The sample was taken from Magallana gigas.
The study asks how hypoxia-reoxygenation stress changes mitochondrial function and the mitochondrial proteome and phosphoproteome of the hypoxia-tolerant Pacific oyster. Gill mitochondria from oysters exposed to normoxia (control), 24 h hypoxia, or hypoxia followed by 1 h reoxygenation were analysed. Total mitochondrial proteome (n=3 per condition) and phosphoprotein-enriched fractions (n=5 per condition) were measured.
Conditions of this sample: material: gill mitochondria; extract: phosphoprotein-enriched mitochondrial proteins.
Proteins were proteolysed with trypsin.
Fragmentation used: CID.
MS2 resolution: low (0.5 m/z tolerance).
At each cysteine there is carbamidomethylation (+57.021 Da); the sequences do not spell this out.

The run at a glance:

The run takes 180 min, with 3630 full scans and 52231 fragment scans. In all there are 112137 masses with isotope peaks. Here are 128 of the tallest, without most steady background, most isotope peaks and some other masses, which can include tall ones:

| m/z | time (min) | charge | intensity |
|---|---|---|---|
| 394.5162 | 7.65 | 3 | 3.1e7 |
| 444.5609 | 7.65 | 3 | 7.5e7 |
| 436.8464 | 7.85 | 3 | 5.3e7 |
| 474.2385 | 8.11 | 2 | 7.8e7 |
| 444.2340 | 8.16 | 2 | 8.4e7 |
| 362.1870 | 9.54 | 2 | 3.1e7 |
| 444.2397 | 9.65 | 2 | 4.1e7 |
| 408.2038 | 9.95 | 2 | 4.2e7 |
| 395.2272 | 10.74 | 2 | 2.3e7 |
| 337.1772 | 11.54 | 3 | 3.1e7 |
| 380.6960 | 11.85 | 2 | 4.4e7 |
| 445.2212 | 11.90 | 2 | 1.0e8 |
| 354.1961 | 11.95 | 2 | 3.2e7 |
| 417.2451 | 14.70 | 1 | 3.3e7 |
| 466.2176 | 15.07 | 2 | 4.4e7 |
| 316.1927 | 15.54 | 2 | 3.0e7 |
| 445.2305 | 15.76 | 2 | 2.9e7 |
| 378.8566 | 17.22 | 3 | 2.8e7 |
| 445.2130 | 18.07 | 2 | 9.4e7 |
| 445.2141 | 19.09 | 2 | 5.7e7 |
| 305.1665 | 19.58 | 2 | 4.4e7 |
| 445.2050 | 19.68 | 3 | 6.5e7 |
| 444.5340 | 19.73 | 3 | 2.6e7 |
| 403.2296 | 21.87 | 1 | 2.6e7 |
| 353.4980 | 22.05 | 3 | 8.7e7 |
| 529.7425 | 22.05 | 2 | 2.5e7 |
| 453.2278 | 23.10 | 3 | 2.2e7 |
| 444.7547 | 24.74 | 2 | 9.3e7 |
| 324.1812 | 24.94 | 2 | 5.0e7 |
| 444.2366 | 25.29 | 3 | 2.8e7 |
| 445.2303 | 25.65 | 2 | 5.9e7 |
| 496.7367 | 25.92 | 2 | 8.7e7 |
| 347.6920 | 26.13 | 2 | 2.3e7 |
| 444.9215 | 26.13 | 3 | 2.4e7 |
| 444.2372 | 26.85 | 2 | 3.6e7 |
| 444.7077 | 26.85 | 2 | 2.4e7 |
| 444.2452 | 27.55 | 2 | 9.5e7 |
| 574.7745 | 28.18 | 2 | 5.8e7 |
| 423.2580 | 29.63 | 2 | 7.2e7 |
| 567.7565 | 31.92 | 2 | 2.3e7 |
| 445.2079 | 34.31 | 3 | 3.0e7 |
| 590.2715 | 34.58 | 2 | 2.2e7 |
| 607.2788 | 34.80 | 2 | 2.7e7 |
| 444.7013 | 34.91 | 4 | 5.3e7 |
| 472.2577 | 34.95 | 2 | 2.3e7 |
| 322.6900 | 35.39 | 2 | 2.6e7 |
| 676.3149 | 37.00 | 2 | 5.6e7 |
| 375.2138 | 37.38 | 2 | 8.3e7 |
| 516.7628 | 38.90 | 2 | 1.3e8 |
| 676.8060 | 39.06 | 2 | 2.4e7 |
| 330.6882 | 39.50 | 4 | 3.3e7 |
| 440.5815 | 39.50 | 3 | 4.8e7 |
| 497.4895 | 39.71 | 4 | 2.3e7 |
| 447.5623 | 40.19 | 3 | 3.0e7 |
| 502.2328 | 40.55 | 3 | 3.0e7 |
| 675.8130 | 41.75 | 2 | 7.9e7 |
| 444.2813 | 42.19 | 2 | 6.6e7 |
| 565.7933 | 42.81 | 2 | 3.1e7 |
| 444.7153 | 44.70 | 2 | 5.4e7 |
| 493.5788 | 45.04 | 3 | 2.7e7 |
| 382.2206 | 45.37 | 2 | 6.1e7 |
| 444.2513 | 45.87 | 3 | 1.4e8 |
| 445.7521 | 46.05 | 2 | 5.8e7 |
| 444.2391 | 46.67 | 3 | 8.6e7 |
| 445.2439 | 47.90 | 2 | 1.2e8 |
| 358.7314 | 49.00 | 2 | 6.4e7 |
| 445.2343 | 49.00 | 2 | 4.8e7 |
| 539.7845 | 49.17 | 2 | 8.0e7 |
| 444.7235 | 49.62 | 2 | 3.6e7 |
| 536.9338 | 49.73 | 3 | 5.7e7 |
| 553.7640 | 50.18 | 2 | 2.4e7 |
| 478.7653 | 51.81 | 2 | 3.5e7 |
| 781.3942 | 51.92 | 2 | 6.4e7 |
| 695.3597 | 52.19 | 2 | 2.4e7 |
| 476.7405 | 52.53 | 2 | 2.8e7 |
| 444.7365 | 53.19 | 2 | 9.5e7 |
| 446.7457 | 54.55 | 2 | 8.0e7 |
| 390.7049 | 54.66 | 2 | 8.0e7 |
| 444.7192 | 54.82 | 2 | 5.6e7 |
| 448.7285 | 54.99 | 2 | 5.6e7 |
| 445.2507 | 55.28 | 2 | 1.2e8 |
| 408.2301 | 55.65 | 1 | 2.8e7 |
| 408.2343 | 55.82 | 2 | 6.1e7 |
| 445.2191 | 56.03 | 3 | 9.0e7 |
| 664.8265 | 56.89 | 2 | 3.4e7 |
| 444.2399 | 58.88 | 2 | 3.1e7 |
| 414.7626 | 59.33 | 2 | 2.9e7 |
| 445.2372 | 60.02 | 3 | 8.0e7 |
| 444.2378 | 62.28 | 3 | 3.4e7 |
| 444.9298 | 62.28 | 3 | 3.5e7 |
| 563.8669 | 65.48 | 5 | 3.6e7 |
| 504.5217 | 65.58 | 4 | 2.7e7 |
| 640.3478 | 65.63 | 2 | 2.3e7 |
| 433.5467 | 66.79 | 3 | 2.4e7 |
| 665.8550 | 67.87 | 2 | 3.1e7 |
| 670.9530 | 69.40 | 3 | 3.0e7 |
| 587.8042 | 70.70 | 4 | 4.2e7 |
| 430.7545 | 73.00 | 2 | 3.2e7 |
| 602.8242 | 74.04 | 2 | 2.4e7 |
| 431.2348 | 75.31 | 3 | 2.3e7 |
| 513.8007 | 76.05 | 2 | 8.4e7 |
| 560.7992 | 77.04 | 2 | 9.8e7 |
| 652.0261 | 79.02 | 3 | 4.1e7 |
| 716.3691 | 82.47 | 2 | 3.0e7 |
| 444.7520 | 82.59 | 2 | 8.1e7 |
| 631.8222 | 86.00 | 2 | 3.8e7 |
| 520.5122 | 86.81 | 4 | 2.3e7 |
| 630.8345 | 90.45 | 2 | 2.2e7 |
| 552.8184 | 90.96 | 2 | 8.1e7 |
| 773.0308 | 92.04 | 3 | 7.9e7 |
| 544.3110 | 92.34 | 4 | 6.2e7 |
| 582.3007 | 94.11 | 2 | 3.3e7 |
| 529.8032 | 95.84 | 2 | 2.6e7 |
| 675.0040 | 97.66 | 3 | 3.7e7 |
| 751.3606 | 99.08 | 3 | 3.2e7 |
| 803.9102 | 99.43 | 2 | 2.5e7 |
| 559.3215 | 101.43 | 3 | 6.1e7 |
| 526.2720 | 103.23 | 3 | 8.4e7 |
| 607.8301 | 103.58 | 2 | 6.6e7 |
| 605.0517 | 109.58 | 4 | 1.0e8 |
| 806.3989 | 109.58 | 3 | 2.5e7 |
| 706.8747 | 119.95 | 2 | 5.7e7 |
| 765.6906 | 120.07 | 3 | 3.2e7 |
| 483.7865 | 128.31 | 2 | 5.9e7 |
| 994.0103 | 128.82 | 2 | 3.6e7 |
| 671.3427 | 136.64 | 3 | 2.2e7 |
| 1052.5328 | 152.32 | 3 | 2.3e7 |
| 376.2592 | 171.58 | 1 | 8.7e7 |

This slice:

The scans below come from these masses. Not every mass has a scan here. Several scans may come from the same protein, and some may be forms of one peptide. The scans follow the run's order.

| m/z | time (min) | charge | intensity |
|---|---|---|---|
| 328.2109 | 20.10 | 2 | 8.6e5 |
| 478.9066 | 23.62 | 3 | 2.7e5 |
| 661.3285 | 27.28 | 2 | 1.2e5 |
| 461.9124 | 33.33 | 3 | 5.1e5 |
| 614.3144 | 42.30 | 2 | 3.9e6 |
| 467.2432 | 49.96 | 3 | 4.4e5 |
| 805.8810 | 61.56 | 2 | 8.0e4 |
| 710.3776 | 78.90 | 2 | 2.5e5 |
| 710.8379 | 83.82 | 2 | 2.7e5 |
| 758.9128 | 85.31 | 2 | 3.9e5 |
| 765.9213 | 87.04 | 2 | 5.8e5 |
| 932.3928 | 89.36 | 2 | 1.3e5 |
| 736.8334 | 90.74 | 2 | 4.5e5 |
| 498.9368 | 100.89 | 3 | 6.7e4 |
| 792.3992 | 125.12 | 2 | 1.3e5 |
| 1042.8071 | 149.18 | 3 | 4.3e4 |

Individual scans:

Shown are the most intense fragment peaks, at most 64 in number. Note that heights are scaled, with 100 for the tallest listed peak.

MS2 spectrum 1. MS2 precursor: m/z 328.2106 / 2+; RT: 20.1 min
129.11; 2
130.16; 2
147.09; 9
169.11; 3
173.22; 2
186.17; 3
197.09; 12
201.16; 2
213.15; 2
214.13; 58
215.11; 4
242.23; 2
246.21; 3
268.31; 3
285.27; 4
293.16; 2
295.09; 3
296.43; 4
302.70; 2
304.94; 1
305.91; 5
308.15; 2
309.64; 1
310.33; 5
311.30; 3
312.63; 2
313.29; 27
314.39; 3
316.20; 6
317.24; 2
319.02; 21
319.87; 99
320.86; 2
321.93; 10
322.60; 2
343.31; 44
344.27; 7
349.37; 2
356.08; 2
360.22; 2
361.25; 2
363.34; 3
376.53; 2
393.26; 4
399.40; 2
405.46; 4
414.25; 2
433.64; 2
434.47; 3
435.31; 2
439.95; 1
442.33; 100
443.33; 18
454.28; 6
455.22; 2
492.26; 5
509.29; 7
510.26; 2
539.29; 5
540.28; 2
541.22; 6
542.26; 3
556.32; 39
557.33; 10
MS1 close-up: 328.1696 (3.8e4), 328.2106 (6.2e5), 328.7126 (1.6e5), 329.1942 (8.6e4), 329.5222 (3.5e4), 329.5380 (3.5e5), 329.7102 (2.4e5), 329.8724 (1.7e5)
Match: unidentified

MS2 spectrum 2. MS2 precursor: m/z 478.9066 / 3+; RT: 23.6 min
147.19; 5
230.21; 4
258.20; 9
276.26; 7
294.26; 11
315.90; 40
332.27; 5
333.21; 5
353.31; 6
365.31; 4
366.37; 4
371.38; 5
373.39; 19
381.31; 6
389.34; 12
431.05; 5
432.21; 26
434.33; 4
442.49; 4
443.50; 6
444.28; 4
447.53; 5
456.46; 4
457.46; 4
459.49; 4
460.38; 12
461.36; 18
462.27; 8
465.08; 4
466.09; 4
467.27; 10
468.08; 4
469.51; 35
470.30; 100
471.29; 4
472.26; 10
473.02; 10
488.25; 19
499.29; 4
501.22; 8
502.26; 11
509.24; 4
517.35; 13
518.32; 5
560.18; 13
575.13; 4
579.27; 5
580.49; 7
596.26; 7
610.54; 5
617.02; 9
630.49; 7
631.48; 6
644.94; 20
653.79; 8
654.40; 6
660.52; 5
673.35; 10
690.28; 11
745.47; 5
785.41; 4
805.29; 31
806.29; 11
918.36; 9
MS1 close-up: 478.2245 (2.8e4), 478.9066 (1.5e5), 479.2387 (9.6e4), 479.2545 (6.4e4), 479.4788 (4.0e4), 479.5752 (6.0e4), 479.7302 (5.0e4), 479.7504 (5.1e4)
Match: RSEDSDDIKIEK - secure, 99%
From: Y+L amino acid transporter 2 (A0A8W8L4H5, Magallana gigas)
Peaks accounted for: y1 (147.19) | y2-H2O (258.20) | y2 (276.26) | y5++ (315.90) | y6++ (373.39) | y3 (389.34) | b4-H2O (470.30) | b4 (488.25) | y4 (517.35) | y4 M+1 (518.32) | b10++ (580.49) | y10++ (596.26) | y5 (630.49) | b11++ (644.94) | b6 (690.28) | y6 (745.47) | b7 (805.29) | b7 M+1 (806.29) | b8 (918.36)

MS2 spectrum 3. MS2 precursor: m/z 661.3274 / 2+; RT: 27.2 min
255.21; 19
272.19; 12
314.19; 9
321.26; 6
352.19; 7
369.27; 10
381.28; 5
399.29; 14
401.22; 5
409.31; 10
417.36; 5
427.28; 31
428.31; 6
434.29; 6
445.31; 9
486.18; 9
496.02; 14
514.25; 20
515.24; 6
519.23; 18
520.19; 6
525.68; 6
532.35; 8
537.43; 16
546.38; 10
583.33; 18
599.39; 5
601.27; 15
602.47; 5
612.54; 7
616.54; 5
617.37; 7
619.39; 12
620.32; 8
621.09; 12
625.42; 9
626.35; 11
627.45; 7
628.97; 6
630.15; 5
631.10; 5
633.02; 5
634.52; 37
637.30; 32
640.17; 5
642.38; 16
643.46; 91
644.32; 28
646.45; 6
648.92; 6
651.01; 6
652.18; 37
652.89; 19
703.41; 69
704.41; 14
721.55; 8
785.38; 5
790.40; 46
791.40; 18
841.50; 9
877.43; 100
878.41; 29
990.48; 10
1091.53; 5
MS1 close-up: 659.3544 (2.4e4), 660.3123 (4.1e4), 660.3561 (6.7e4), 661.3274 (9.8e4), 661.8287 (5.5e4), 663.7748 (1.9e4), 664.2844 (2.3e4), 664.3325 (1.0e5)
Match: ETTISSPSPSTSK - secure, 99%
From: GAIN-B domain-containing protein (A0A8W8P1I7, Magallana gigas)
Peaks accounted for: b3-H2O (314.19) | y7++ (352.19) | a4 (417.36) | b4-H2O (427.28) | b4-H2O M+1 (428.31) | b4 (445.31) | y10++ (496.02) | b5-H2O (514.25) | y5 (519.23) | y5 M+1 (520.19) | b5 (532.35) | y11-H2O++ (537.43) | y11++ (546.38) | b6-H2O (601.27) | b6-H2O M+1 (602.47) | b6 (619.39) | parent-H2O++ (652.18) | y7 (703.41) | y7 M+1 (704.41) | b8-H2O (785.38) | y8 (790.40) | y8 M+1 (791.40) | y9 (877.43) | y9 M+1 (878.41) | y10 (990.48) | y11 (1091.53)

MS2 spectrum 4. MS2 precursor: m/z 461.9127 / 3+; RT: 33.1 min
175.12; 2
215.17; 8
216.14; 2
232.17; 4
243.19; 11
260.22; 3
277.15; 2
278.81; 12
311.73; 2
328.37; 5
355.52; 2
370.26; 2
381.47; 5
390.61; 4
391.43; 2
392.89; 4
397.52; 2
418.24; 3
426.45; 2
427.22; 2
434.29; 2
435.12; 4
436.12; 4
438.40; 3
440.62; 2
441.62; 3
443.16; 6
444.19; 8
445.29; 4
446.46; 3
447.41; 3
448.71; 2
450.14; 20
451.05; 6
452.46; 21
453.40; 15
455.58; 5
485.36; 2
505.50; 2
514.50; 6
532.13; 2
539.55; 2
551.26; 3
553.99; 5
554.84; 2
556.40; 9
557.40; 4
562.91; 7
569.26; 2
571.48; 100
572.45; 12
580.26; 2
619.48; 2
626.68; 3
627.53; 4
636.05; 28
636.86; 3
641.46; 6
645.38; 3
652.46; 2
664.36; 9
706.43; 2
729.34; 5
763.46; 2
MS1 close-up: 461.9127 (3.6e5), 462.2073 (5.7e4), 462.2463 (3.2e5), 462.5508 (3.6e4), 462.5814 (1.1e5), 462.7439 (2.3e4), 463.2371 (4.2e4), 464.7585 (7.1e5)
Match: IENQDEVPGVKR - secure, 99%
From: dihydropyrimidinase (A0A8W8MU82, Magallana gigas)
Peaks accounted for: a2 (215.17) | b2 (243.19) | y5++ (278.81) | y6++ (328.37) | y7++ (392.89) | y8++ (450.14) | y9++ (514.50) | y5 (556.40) | y5 M+1 (557.40) | y10++ (571.48) | y11++ (636.05) | b6 (729.34)

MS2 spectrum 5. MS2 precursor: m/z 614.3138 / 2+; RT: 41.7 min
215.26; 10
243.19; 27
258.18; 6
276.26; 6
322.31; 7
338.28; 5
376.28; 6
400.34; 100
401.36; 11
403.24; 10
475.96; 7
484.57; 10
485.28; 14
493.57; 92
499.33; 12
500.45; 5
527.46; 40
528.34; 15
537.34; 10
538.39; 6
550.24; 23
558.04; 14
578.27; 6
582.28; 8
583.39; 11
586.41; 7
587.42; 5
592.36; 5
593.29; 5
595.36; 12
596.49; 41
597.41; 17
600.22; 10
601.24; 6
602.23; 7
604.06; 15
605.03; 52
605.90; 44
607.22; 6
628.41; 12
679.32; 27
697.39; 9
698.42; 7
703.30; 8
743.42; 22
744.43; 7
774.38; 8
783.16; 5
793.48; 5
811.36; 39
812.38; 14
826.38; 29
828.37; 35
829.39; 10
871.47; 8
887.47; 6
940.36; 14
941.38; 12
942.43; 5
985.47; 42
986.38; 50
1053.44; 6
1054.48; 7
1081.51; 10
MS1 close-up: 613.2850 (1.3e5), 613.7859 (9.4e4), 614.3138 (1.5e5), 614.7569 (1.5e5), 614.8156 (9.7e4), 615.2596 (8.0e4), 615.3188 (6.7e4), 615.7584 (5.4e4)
Against scan 4, this peptide measures about 156.10 Da lighter. Recurring here: that scan's b2. Shifted by that mass, divided by the ion's charge: scan 4's y5 to 400.34 (y4 here), y10++ to 493.57 (y9++ here), y11++ to 558.04 (y10++ here).
Match: IENQDEVPGVK - secure, 99%
From: dihydropyrimidinase (A0A8W8MU82, Magallana gigas)
Peaks accounted for: a2 (215.26) | b2 (243.19) | y4 (400.34) | y4 M+1 (401.36) | b4 (485.28) | y9++ (493.57) | y5 (499.33) | y5 M+1 (500.45) | y10++ (558.04) | b5-H2O (582.28) | b5 (600.22) | parent-H2O++ (605.03) | y6 (628.41) | y7 (743.42) | y7 M+1 (744.43) | b7-NH3 (811.36) | b7-NH3 M+1 (812.38) | b7 (828.37) | b7 M+1 (829.39) | y8 (871.47) | y9 (985.47) | a10 (1053.44) | b10 (1081.51)

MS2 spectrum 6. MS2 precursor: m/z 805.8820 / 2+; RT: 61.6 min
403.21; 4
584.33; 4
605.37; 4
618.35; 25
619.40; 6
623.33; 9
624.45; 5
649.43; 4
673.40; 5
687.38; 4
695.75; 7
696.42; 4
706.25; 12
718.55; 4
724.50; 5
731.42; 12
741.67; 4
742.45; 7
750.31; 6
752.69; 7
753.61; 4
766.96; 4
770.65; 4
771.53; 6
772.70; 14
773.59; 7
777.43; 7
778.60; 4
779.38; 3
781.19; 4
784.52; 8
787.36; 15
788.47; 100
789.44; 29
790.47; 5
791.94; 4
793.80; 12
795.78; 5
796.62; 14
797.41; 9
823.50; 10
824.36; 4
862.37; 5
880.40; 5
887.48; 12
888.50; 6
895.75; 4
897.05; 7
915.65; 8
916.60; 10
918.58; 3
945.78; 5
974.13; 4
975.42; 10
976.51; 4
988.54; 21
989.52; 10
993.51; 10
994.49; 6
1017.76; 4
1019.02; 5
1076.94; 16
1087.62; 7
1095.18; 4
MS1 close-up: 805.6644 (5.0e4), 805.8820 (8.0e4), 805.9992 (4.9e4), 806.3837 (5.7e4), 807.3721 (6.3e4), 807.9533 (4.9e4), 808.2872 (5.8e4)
Match: unassigned

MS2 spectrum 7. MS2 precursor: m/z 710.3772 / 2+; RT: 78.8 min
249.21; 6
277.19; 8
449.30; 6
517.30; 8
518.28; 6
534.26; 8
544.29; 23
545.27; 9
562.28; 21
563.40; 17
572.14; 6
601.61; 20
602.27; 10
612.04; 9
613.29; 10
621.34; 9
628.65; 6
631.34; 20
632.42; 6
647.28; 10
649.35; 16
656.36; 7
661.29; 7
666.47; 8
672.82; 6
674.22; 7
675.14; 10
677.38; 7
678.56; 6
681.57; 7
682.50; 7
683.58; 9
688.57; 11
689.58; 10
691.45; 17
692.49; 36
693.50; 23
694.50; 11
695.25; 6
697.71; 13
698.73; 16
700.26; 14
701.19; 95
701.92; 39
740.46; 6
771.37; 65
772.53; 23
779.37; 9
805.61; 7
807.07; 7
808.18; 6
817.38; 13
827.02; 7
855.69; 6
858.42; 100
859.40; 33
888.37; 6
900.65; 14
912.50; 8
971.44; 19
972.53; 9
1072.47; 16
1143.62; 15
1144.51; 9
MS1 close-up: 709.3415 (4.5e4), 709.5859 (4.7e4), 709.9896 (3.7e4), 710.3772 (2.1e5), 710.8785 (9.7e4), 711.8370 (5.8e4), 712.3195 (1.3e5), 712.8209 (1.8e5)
Match: YLATLSPEEIQR - secure, 99%
From: Integrin beta (CGI_10009281, K1QUZ5, Magallana gigas)
Peaks accounted for: a2 (249.21) | b2 (277.19) | b4 (449.30) | a5 (534.26) | b5-H2O (544.29) | y4 (545.27) | b5 (562.28) | a6 (621.34) | b6-H2O (631.34) | b6-H2O M+1 (632.42) | b6 (649.35) | y5-H2O (656.36) | y5 (674.22) | parent-H2O++ (701.19) | y6 (771.37) | y6 M+1 (772.53) | y7 (858.42) | y7 M+1 (859.40) | y8 (971.44) | y8 M+1 (972.53) | y9 (1072.47) | y10 (1143.62) | y10 M+1 (1144.51)

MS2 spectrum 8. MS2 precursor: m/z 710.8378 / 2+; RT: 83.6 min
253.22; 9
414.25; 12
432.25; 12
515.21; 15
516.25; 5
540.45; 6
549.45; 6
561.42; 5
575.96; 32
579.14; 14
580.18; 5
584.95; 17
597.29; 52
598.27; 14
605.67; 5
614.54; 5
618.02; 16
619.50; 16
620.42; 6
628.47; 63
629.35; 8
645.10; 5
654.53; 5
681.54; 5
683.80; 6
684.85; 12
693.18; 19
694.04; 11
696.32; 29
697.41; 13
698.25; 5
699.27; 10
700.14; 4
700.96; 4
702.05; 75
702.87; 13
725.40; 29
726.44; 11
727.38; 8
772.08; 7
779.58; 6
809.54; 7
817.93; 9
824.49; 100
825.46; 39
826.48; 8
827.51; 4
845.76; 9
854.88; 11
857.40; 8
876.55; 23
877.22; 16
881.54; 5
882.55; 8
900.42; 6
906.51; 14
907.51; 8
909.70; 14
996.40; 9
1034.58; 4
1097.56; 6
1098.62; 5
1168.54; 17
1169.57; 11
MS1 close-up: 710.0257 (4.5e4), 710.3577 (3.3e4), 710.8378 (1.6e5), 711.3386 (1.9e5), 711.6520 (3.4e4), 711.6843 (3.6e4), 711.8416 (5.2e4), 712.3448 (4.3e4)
Match: RDENPIVGDTASF - secure, 99%
From: dihydropyrimidinase (A0A8W8MU82, Magallana gigas)
Peaks accounted for: y2 (253.22) | b4 (515.21) | b4 M+1 (516.25) | b11-H2O++ (575.96) | b11++ (584.95) | y6 (597.29) | y6 M+1 (598.27) | b12++ (628.47) | y7 (696.32) | y7 M+1 (697.41) | parent-H2O++ (702.05) | b6 (725.40) | b6 M+1 (726.44) | y8 (809.54) | b7 (824.49) | b7 M+1 (825.46) | b8 (881.54) | y9 (906.51) | y9 M+1 (907.51) | b9 (996.40) | b10 (1097.56) | b10 M+1 (1098.62) | b11 (1168.54) | b11 M+1 (1169.57)

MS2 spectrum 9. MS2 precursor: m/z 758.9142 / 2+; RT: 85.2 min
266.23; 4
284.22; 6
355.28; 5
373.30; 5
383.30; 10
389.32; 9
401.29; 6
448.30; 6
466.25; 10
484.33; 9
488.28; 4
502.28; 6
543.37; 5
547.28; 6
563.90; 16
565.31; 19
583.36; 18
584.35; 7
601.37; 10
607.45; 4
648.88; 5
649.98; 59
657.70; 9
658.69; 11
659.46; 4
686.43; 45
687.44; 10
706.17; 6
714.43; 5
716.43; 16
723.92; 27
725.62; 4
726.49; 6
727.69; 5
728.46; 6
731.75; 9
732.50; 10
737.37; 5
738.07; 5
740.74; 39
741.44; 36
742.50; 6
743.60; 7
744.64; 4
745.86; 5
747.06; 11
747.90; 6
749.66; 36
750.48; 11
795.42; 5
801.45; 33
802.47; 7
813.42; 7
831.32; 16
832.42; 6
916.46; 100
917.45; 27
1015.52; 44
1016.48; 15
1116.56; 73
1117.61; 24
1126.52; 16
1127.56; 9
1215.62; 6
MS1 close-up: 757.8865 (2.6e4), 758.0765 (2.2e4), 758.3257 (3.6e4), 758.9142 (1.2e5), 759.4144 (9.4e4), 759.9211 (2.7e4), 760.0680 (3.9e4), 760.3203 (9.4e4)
Match: LSTVTVDDPSLTIR - secure, 99%
From: Uncharacterized protein (CGI_10019659, K1PUA3, Magallana gigas)
Peaks accounted for: b3-H2O (284.22) | a4 (373.30) | b4-H2O (383.30) | y3 (389.32) | y4-H2O or b5-H2O (484.33) | b6-H2O (583.36) | b6 (601.37) | y12-H2O++ (649.98) | y6 (686.43) | y6 M+1 (687.44) | b7 (716.43) | parent-H2O++ (749.66) | y7 (801.45) | y7 M+1 (802.47) | b8-H2O (813.42) | b8 (831.32) | b8 M+1 (832.42) | y8 (916.46) | y8 M+1 (917.45) | y9 (1015.52) | y9 M+1 (1016.48) | y10 (1116.56) | y10 M+1 (1117.61) | y11 (1215.62)

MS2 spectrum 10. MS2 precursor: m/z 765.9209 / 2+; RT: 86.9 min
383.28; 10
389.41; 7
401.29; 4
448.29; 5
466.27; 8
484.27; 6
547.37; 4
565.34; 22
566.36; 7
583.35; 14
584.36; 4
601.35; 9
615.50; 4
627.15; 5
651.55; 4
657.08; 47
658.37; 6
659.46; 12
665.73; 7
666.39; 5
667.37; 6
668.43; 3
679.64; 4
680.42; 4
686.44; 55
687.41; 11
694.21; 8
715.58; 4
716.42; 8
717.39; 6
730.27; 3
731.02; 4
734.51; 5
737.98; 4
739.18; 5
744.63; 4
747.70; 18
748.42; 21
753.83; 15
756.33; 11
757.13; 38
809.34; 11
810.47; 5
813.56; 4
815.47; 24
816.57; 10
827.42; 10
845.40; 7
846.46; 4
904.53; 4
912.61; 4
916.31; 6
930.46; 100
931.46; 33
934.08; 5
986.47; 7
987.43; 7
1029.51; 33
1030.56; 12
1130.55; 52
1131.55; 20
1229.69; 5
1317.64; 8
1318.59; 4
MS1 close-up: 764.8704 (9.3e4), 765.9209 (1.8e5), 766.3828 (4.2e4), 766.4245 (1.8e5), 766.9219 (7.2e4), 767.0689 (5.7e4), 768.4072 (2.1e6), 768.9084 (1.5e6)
Match: unassigned

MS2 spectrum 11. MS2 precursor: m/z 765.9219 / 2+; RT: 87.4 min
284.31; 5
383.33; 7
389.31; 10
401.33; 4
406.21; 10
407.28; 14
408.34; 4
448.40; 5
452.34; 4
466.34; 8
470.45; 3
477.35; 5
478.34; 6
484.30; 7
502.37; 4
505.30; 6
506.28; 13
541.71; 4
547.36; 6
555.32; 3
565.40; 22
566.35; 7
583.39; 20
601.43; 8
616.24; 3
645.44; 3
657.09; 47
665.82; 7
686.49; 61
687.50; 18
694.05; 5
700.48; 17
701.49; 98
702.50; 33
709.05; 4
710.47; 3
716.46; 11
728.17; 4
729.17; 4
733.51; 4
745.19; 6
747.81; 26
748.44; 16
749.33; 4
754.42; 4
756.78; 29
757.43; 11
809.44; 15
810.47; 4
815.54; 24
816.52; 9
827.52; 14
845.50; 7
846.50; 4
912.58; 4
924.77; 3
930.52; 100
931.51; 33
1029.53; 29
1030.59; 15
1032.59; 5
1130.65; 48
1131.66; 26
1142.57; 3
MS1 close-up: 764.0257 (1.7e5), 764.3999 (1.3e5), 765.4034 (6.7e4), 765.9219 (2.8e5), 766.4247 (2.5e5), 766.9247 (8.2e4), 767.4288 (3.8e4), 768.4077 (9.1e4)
Match: not identified

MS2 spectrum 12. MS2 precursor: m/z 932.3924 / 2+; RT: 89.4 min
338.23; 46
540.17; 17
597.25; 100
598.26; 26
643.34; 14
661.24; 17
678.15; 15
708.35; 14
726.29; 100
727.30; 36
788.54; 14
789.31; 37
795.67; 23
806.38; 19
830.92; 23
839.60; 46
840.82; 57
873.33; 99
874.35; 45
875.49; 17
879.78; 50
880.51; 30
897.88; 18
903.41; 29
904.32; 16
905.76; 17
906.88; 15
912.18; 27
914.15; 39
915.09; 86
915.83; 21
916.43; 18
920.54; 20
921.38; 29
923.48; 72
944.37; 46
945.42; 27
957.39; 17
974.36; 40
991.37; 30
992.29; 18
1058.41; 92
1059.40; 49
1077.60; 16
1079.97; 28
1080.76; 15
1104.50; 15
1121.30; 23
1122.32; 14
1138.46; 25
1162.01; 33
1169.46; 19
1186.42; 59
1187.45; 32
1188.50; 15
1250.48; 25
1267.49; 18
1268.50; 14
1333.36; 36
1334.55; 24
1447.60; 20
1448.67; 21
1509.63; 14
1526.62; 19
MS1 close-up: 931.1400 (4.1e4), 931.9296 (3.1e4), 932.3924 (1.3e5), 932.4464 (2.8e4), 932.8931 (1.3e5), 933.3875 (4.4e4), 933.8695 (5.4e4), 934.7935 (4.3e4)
Match: GETENFQNAFEGSDYR - secure, 99%
From: Y+L amino acid transporter 2 (A0A8W8L4H5, Magallana gigas)
Peaks accounted for: y2 (338.23) | y4 (540.17) | y5 (597.25) | y5 M+1 (598.26) | b6-NH3 (661.24) | b6 (678.15) | y6-H2O (708.35) | y6 (726.29) | y6 M+1 (727.30) | b7-NH3 or y13++ (789.31) | b7 (806.38) | y14++ (839.60) | y7 (873.33) | y7 M+1 (874.35) | b8-NH3 (903.41) | b8-NH3 M+1 (904.32) | parent-H2O++ (923.48) | y8 (944.37) | y8 M+1 (945.42) | b9-NH3 (974.36) | b9 (991.37) | b9 M+1 (992.29) | y9 (1058.41) | y9 M+1 (1059.40) | b10 (1138.46) | y10-NH3 (1169.46) | y10 (1186.42) | y10 M+1 (1187.45) | b11-NH3 (1250.48) | b11 (1267.49) | b11 M+1 (1268.50) | y11 (1333.36) | y11 M+1 (1334.55) | y12 (1447.60) | y12 M+1 (1448.67) | b14-NH3 (1509.63) | b14 (1526.62)

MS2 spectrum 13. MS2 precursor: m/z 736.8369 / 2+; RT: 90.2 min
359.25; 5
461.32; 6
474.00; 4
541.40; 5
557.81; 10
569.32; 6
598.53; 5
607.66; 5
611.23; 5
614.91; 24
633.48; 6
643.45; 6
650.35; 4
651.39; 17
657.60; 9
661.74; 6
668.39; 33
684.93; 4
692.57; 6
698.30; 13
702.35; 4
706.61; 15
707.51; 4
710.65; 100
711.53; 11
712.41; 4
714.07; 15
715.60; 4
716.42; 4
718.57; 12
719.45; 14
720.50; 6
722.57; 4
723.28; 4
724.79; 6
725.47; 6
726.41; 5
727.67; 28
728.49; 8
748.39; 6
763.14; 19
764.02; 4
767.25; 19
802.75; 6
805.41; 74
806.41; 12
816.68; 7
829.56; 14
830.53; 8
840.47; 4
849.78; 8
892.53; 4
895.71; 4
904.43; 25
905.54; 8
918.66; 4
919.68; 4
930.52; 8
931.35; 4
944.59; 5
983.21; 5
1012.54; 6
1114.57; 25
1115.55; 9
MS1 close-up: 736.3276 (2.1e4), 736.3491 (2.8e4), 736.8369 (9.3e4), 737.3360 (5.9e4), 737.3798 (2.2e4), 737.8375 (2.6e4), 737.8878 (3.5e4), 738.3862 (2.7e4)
Match: DENPIVGDTASFAH - secure, 99%
From: dihydropyrimidinase (A0A8W8MU82, Magallana gigas)
Peaks accounted for: b3 (359.25) | y4 (461.32) | a5 (541.40) | y11++ (557.81) | b5 (569.32) | y12++ (614.91) | y6 (633.48) | b6-H2O (650.35) | b6-NH3 (651.39) | b6 (668.39) | b7 (725.47) | parent-H2O++ (727.67) | y7 (748.39) | y8 (805.41) | y8 M+1 (806.41) | b8 (840.47) | y9 (904.43) | y9 M+1 (905.54) | b10 (1012.54) | y11 (1114.57) | y11 M+1 (1115.55)

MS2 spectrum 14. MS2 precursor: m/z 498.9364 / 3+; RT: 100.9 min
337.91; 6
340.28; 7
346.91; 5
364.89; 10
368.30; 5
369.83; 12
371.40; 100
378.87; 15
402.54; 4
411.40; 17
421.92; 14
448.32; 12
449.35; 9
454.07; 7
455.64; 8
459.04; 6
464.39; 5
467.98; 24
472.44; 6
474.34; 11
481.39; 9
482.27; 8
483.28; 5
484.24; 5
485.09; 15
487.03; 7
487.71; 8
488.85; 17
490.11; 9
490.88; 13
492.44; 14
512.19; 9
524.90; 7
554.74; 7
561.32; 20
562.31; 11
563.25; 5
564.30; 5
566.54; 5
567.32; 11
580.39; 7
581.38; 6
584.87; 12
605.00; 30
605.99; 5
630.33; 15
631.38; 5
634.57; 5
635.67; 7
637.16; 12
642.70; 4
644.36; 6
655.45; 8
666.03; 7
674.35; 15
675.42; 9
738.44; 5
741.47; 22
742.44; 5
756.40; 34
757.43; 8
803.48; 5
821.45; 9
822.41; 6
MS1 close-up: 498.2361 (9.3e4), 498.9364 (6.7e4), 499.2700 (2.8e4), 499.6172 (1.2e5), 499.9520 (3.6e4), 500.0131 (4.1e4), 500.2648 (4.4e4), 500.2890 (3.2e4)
Match: HLVVDQELIDWK - secure, 99%
From: Integrin beta (CGI_10009281, K1QUZ5, Magallana gigas)
Peaks accounted for: b7++ (411.40) | y3 (448.32) | b8++ (467.98) | y4 (561.32) | b5 (564.30) | y5 (674.35) | b7 (821.45) | b7 M+1 (822.41)

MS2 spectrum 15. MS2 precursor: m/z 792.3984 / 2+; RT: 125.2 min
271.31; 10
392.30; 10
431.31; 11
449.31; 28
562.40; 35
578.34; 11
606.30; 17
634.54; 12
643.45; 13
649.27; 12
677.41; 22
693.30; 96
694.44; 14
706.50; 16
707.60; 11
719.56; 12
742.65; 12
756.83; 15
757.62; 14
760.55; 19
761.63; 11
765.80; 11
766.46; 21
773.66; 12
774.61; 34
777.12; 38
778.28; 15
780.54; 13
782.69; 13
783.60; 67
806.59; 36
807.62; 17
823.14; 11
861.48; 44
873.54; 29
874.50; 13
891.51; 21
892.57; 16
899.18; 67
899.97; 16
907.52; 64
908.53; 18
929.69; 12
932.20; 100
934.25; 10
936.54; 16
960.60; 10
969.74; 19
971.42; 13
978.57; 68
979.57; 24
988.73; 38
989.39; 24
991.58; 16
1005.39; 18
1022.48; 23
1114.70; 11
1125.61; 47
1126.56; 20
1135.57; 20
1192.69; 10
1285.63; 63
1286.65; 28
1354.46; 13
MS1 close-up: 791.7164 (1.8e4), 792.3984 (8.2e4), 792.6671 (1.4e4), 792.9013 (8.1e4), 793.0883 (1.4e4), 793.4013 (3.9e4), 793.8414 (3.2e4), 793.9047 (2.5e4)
Match: none found

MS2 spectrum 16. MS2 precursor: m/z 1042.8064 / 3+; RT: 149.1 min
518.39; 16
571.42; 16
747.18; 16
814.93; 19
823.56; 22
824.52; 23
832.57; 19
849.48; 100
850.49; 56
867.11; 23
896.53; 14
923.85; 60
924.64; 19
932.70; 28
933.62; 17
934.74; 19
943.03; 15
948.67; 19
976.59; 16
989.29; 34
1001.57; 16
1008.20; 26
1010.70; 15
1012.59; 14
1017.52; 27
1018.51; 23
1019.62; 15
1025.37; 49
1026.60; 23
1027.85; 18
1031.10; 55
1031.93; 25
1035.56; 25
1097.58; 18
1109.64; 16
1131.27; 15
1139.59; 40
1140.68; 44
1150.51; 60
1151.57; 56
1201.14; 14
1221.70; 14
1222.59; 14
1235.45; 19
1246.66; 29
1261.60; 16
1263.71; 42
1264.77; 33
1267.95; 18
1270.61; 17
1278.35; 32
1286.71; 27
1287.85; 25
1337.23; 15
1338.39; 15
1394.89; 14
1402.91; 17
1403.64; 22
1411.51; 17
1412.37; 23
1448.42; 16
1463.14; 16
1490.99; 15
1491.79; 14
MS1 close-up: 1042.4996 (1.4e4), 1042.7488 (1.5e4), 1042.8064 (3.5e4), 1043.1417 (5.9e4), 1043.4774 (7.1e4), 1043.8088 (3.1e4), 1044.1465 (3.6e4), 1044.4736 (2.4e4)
Match: no reliable match

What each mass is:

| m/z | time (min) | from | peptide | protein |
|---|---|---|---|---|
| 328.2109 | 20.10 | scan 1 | unlabelled | - |
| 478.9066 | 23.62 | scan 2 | RSEDSDDIKIEK | Y+L amino acid transporter 2 (A0A8W8L4H5) |
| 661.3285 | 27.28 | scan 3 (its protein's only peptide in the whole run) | ETTISSPSPSTSK | GAIN-B domain-containing protein (A0A8W8P1I7) (rests on one peptide) |
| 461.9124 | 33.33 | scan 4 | IENQDEVPGVKR | dihydropyrimidinase (A0A8W8MU82) |
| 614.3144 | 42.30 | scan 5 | IENQDEVPGVK | dihydropyrimidinase (A0A8W8MU82) |
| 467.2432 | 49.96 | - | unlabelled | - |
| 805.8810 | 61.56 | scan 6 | unlabelled | - |
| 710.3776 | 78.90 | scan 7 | YLATLSPEEIQR | Integrin beta (K1QUZ5) |
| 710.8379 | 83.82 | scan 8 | RDENPIVGDTASF | dihydropyrimidinase (A0A8W8MU82) |
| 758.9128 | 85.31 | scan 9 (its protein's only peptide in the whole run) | LSTVTVDDPSLTIR | Uncharacterized protein (K1PUA3) (rests on one peptide) |
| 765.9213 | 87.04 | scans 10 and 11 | unlabelled | - |
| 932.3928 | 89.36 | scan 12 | GETENFQNAFEGSDYR | Y+L amino acid transporter 2 (A0A8W8L4H5) |
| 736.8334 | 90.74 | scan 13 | DENPIVGDTASFAH | dihydropyrimidinase (A0A8W8MU82) |
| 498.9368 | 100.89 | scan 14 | HLVVDQELIDWK | Integrin beta (K1QUZ5) |
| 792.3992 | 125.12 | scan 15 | unlabelled | - |
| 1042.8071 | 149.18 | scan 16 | unlabelled | - |

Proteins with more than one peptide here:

- Scans 2 and 12: 2 peptides of Y+L amino acid transporter 2 (A0A8W8L4H5, Magallana gigas). These scans cover residues 5-16 and 196-211 of its 485 residues.
- Scans 4, 5, 8 and 13: 4 peptides of dihydropyrimidinase (A0A8W8MU82, Magallana gigas). These scans cover residues 622-647 of its 695 residues.
- Scans 7 and 14: 2 peptides of Integrin beta (CGI_10009281, K1QUZ5, Magallana gigas). These scans cover residues 315-326 and 375-386 of its 409 residues.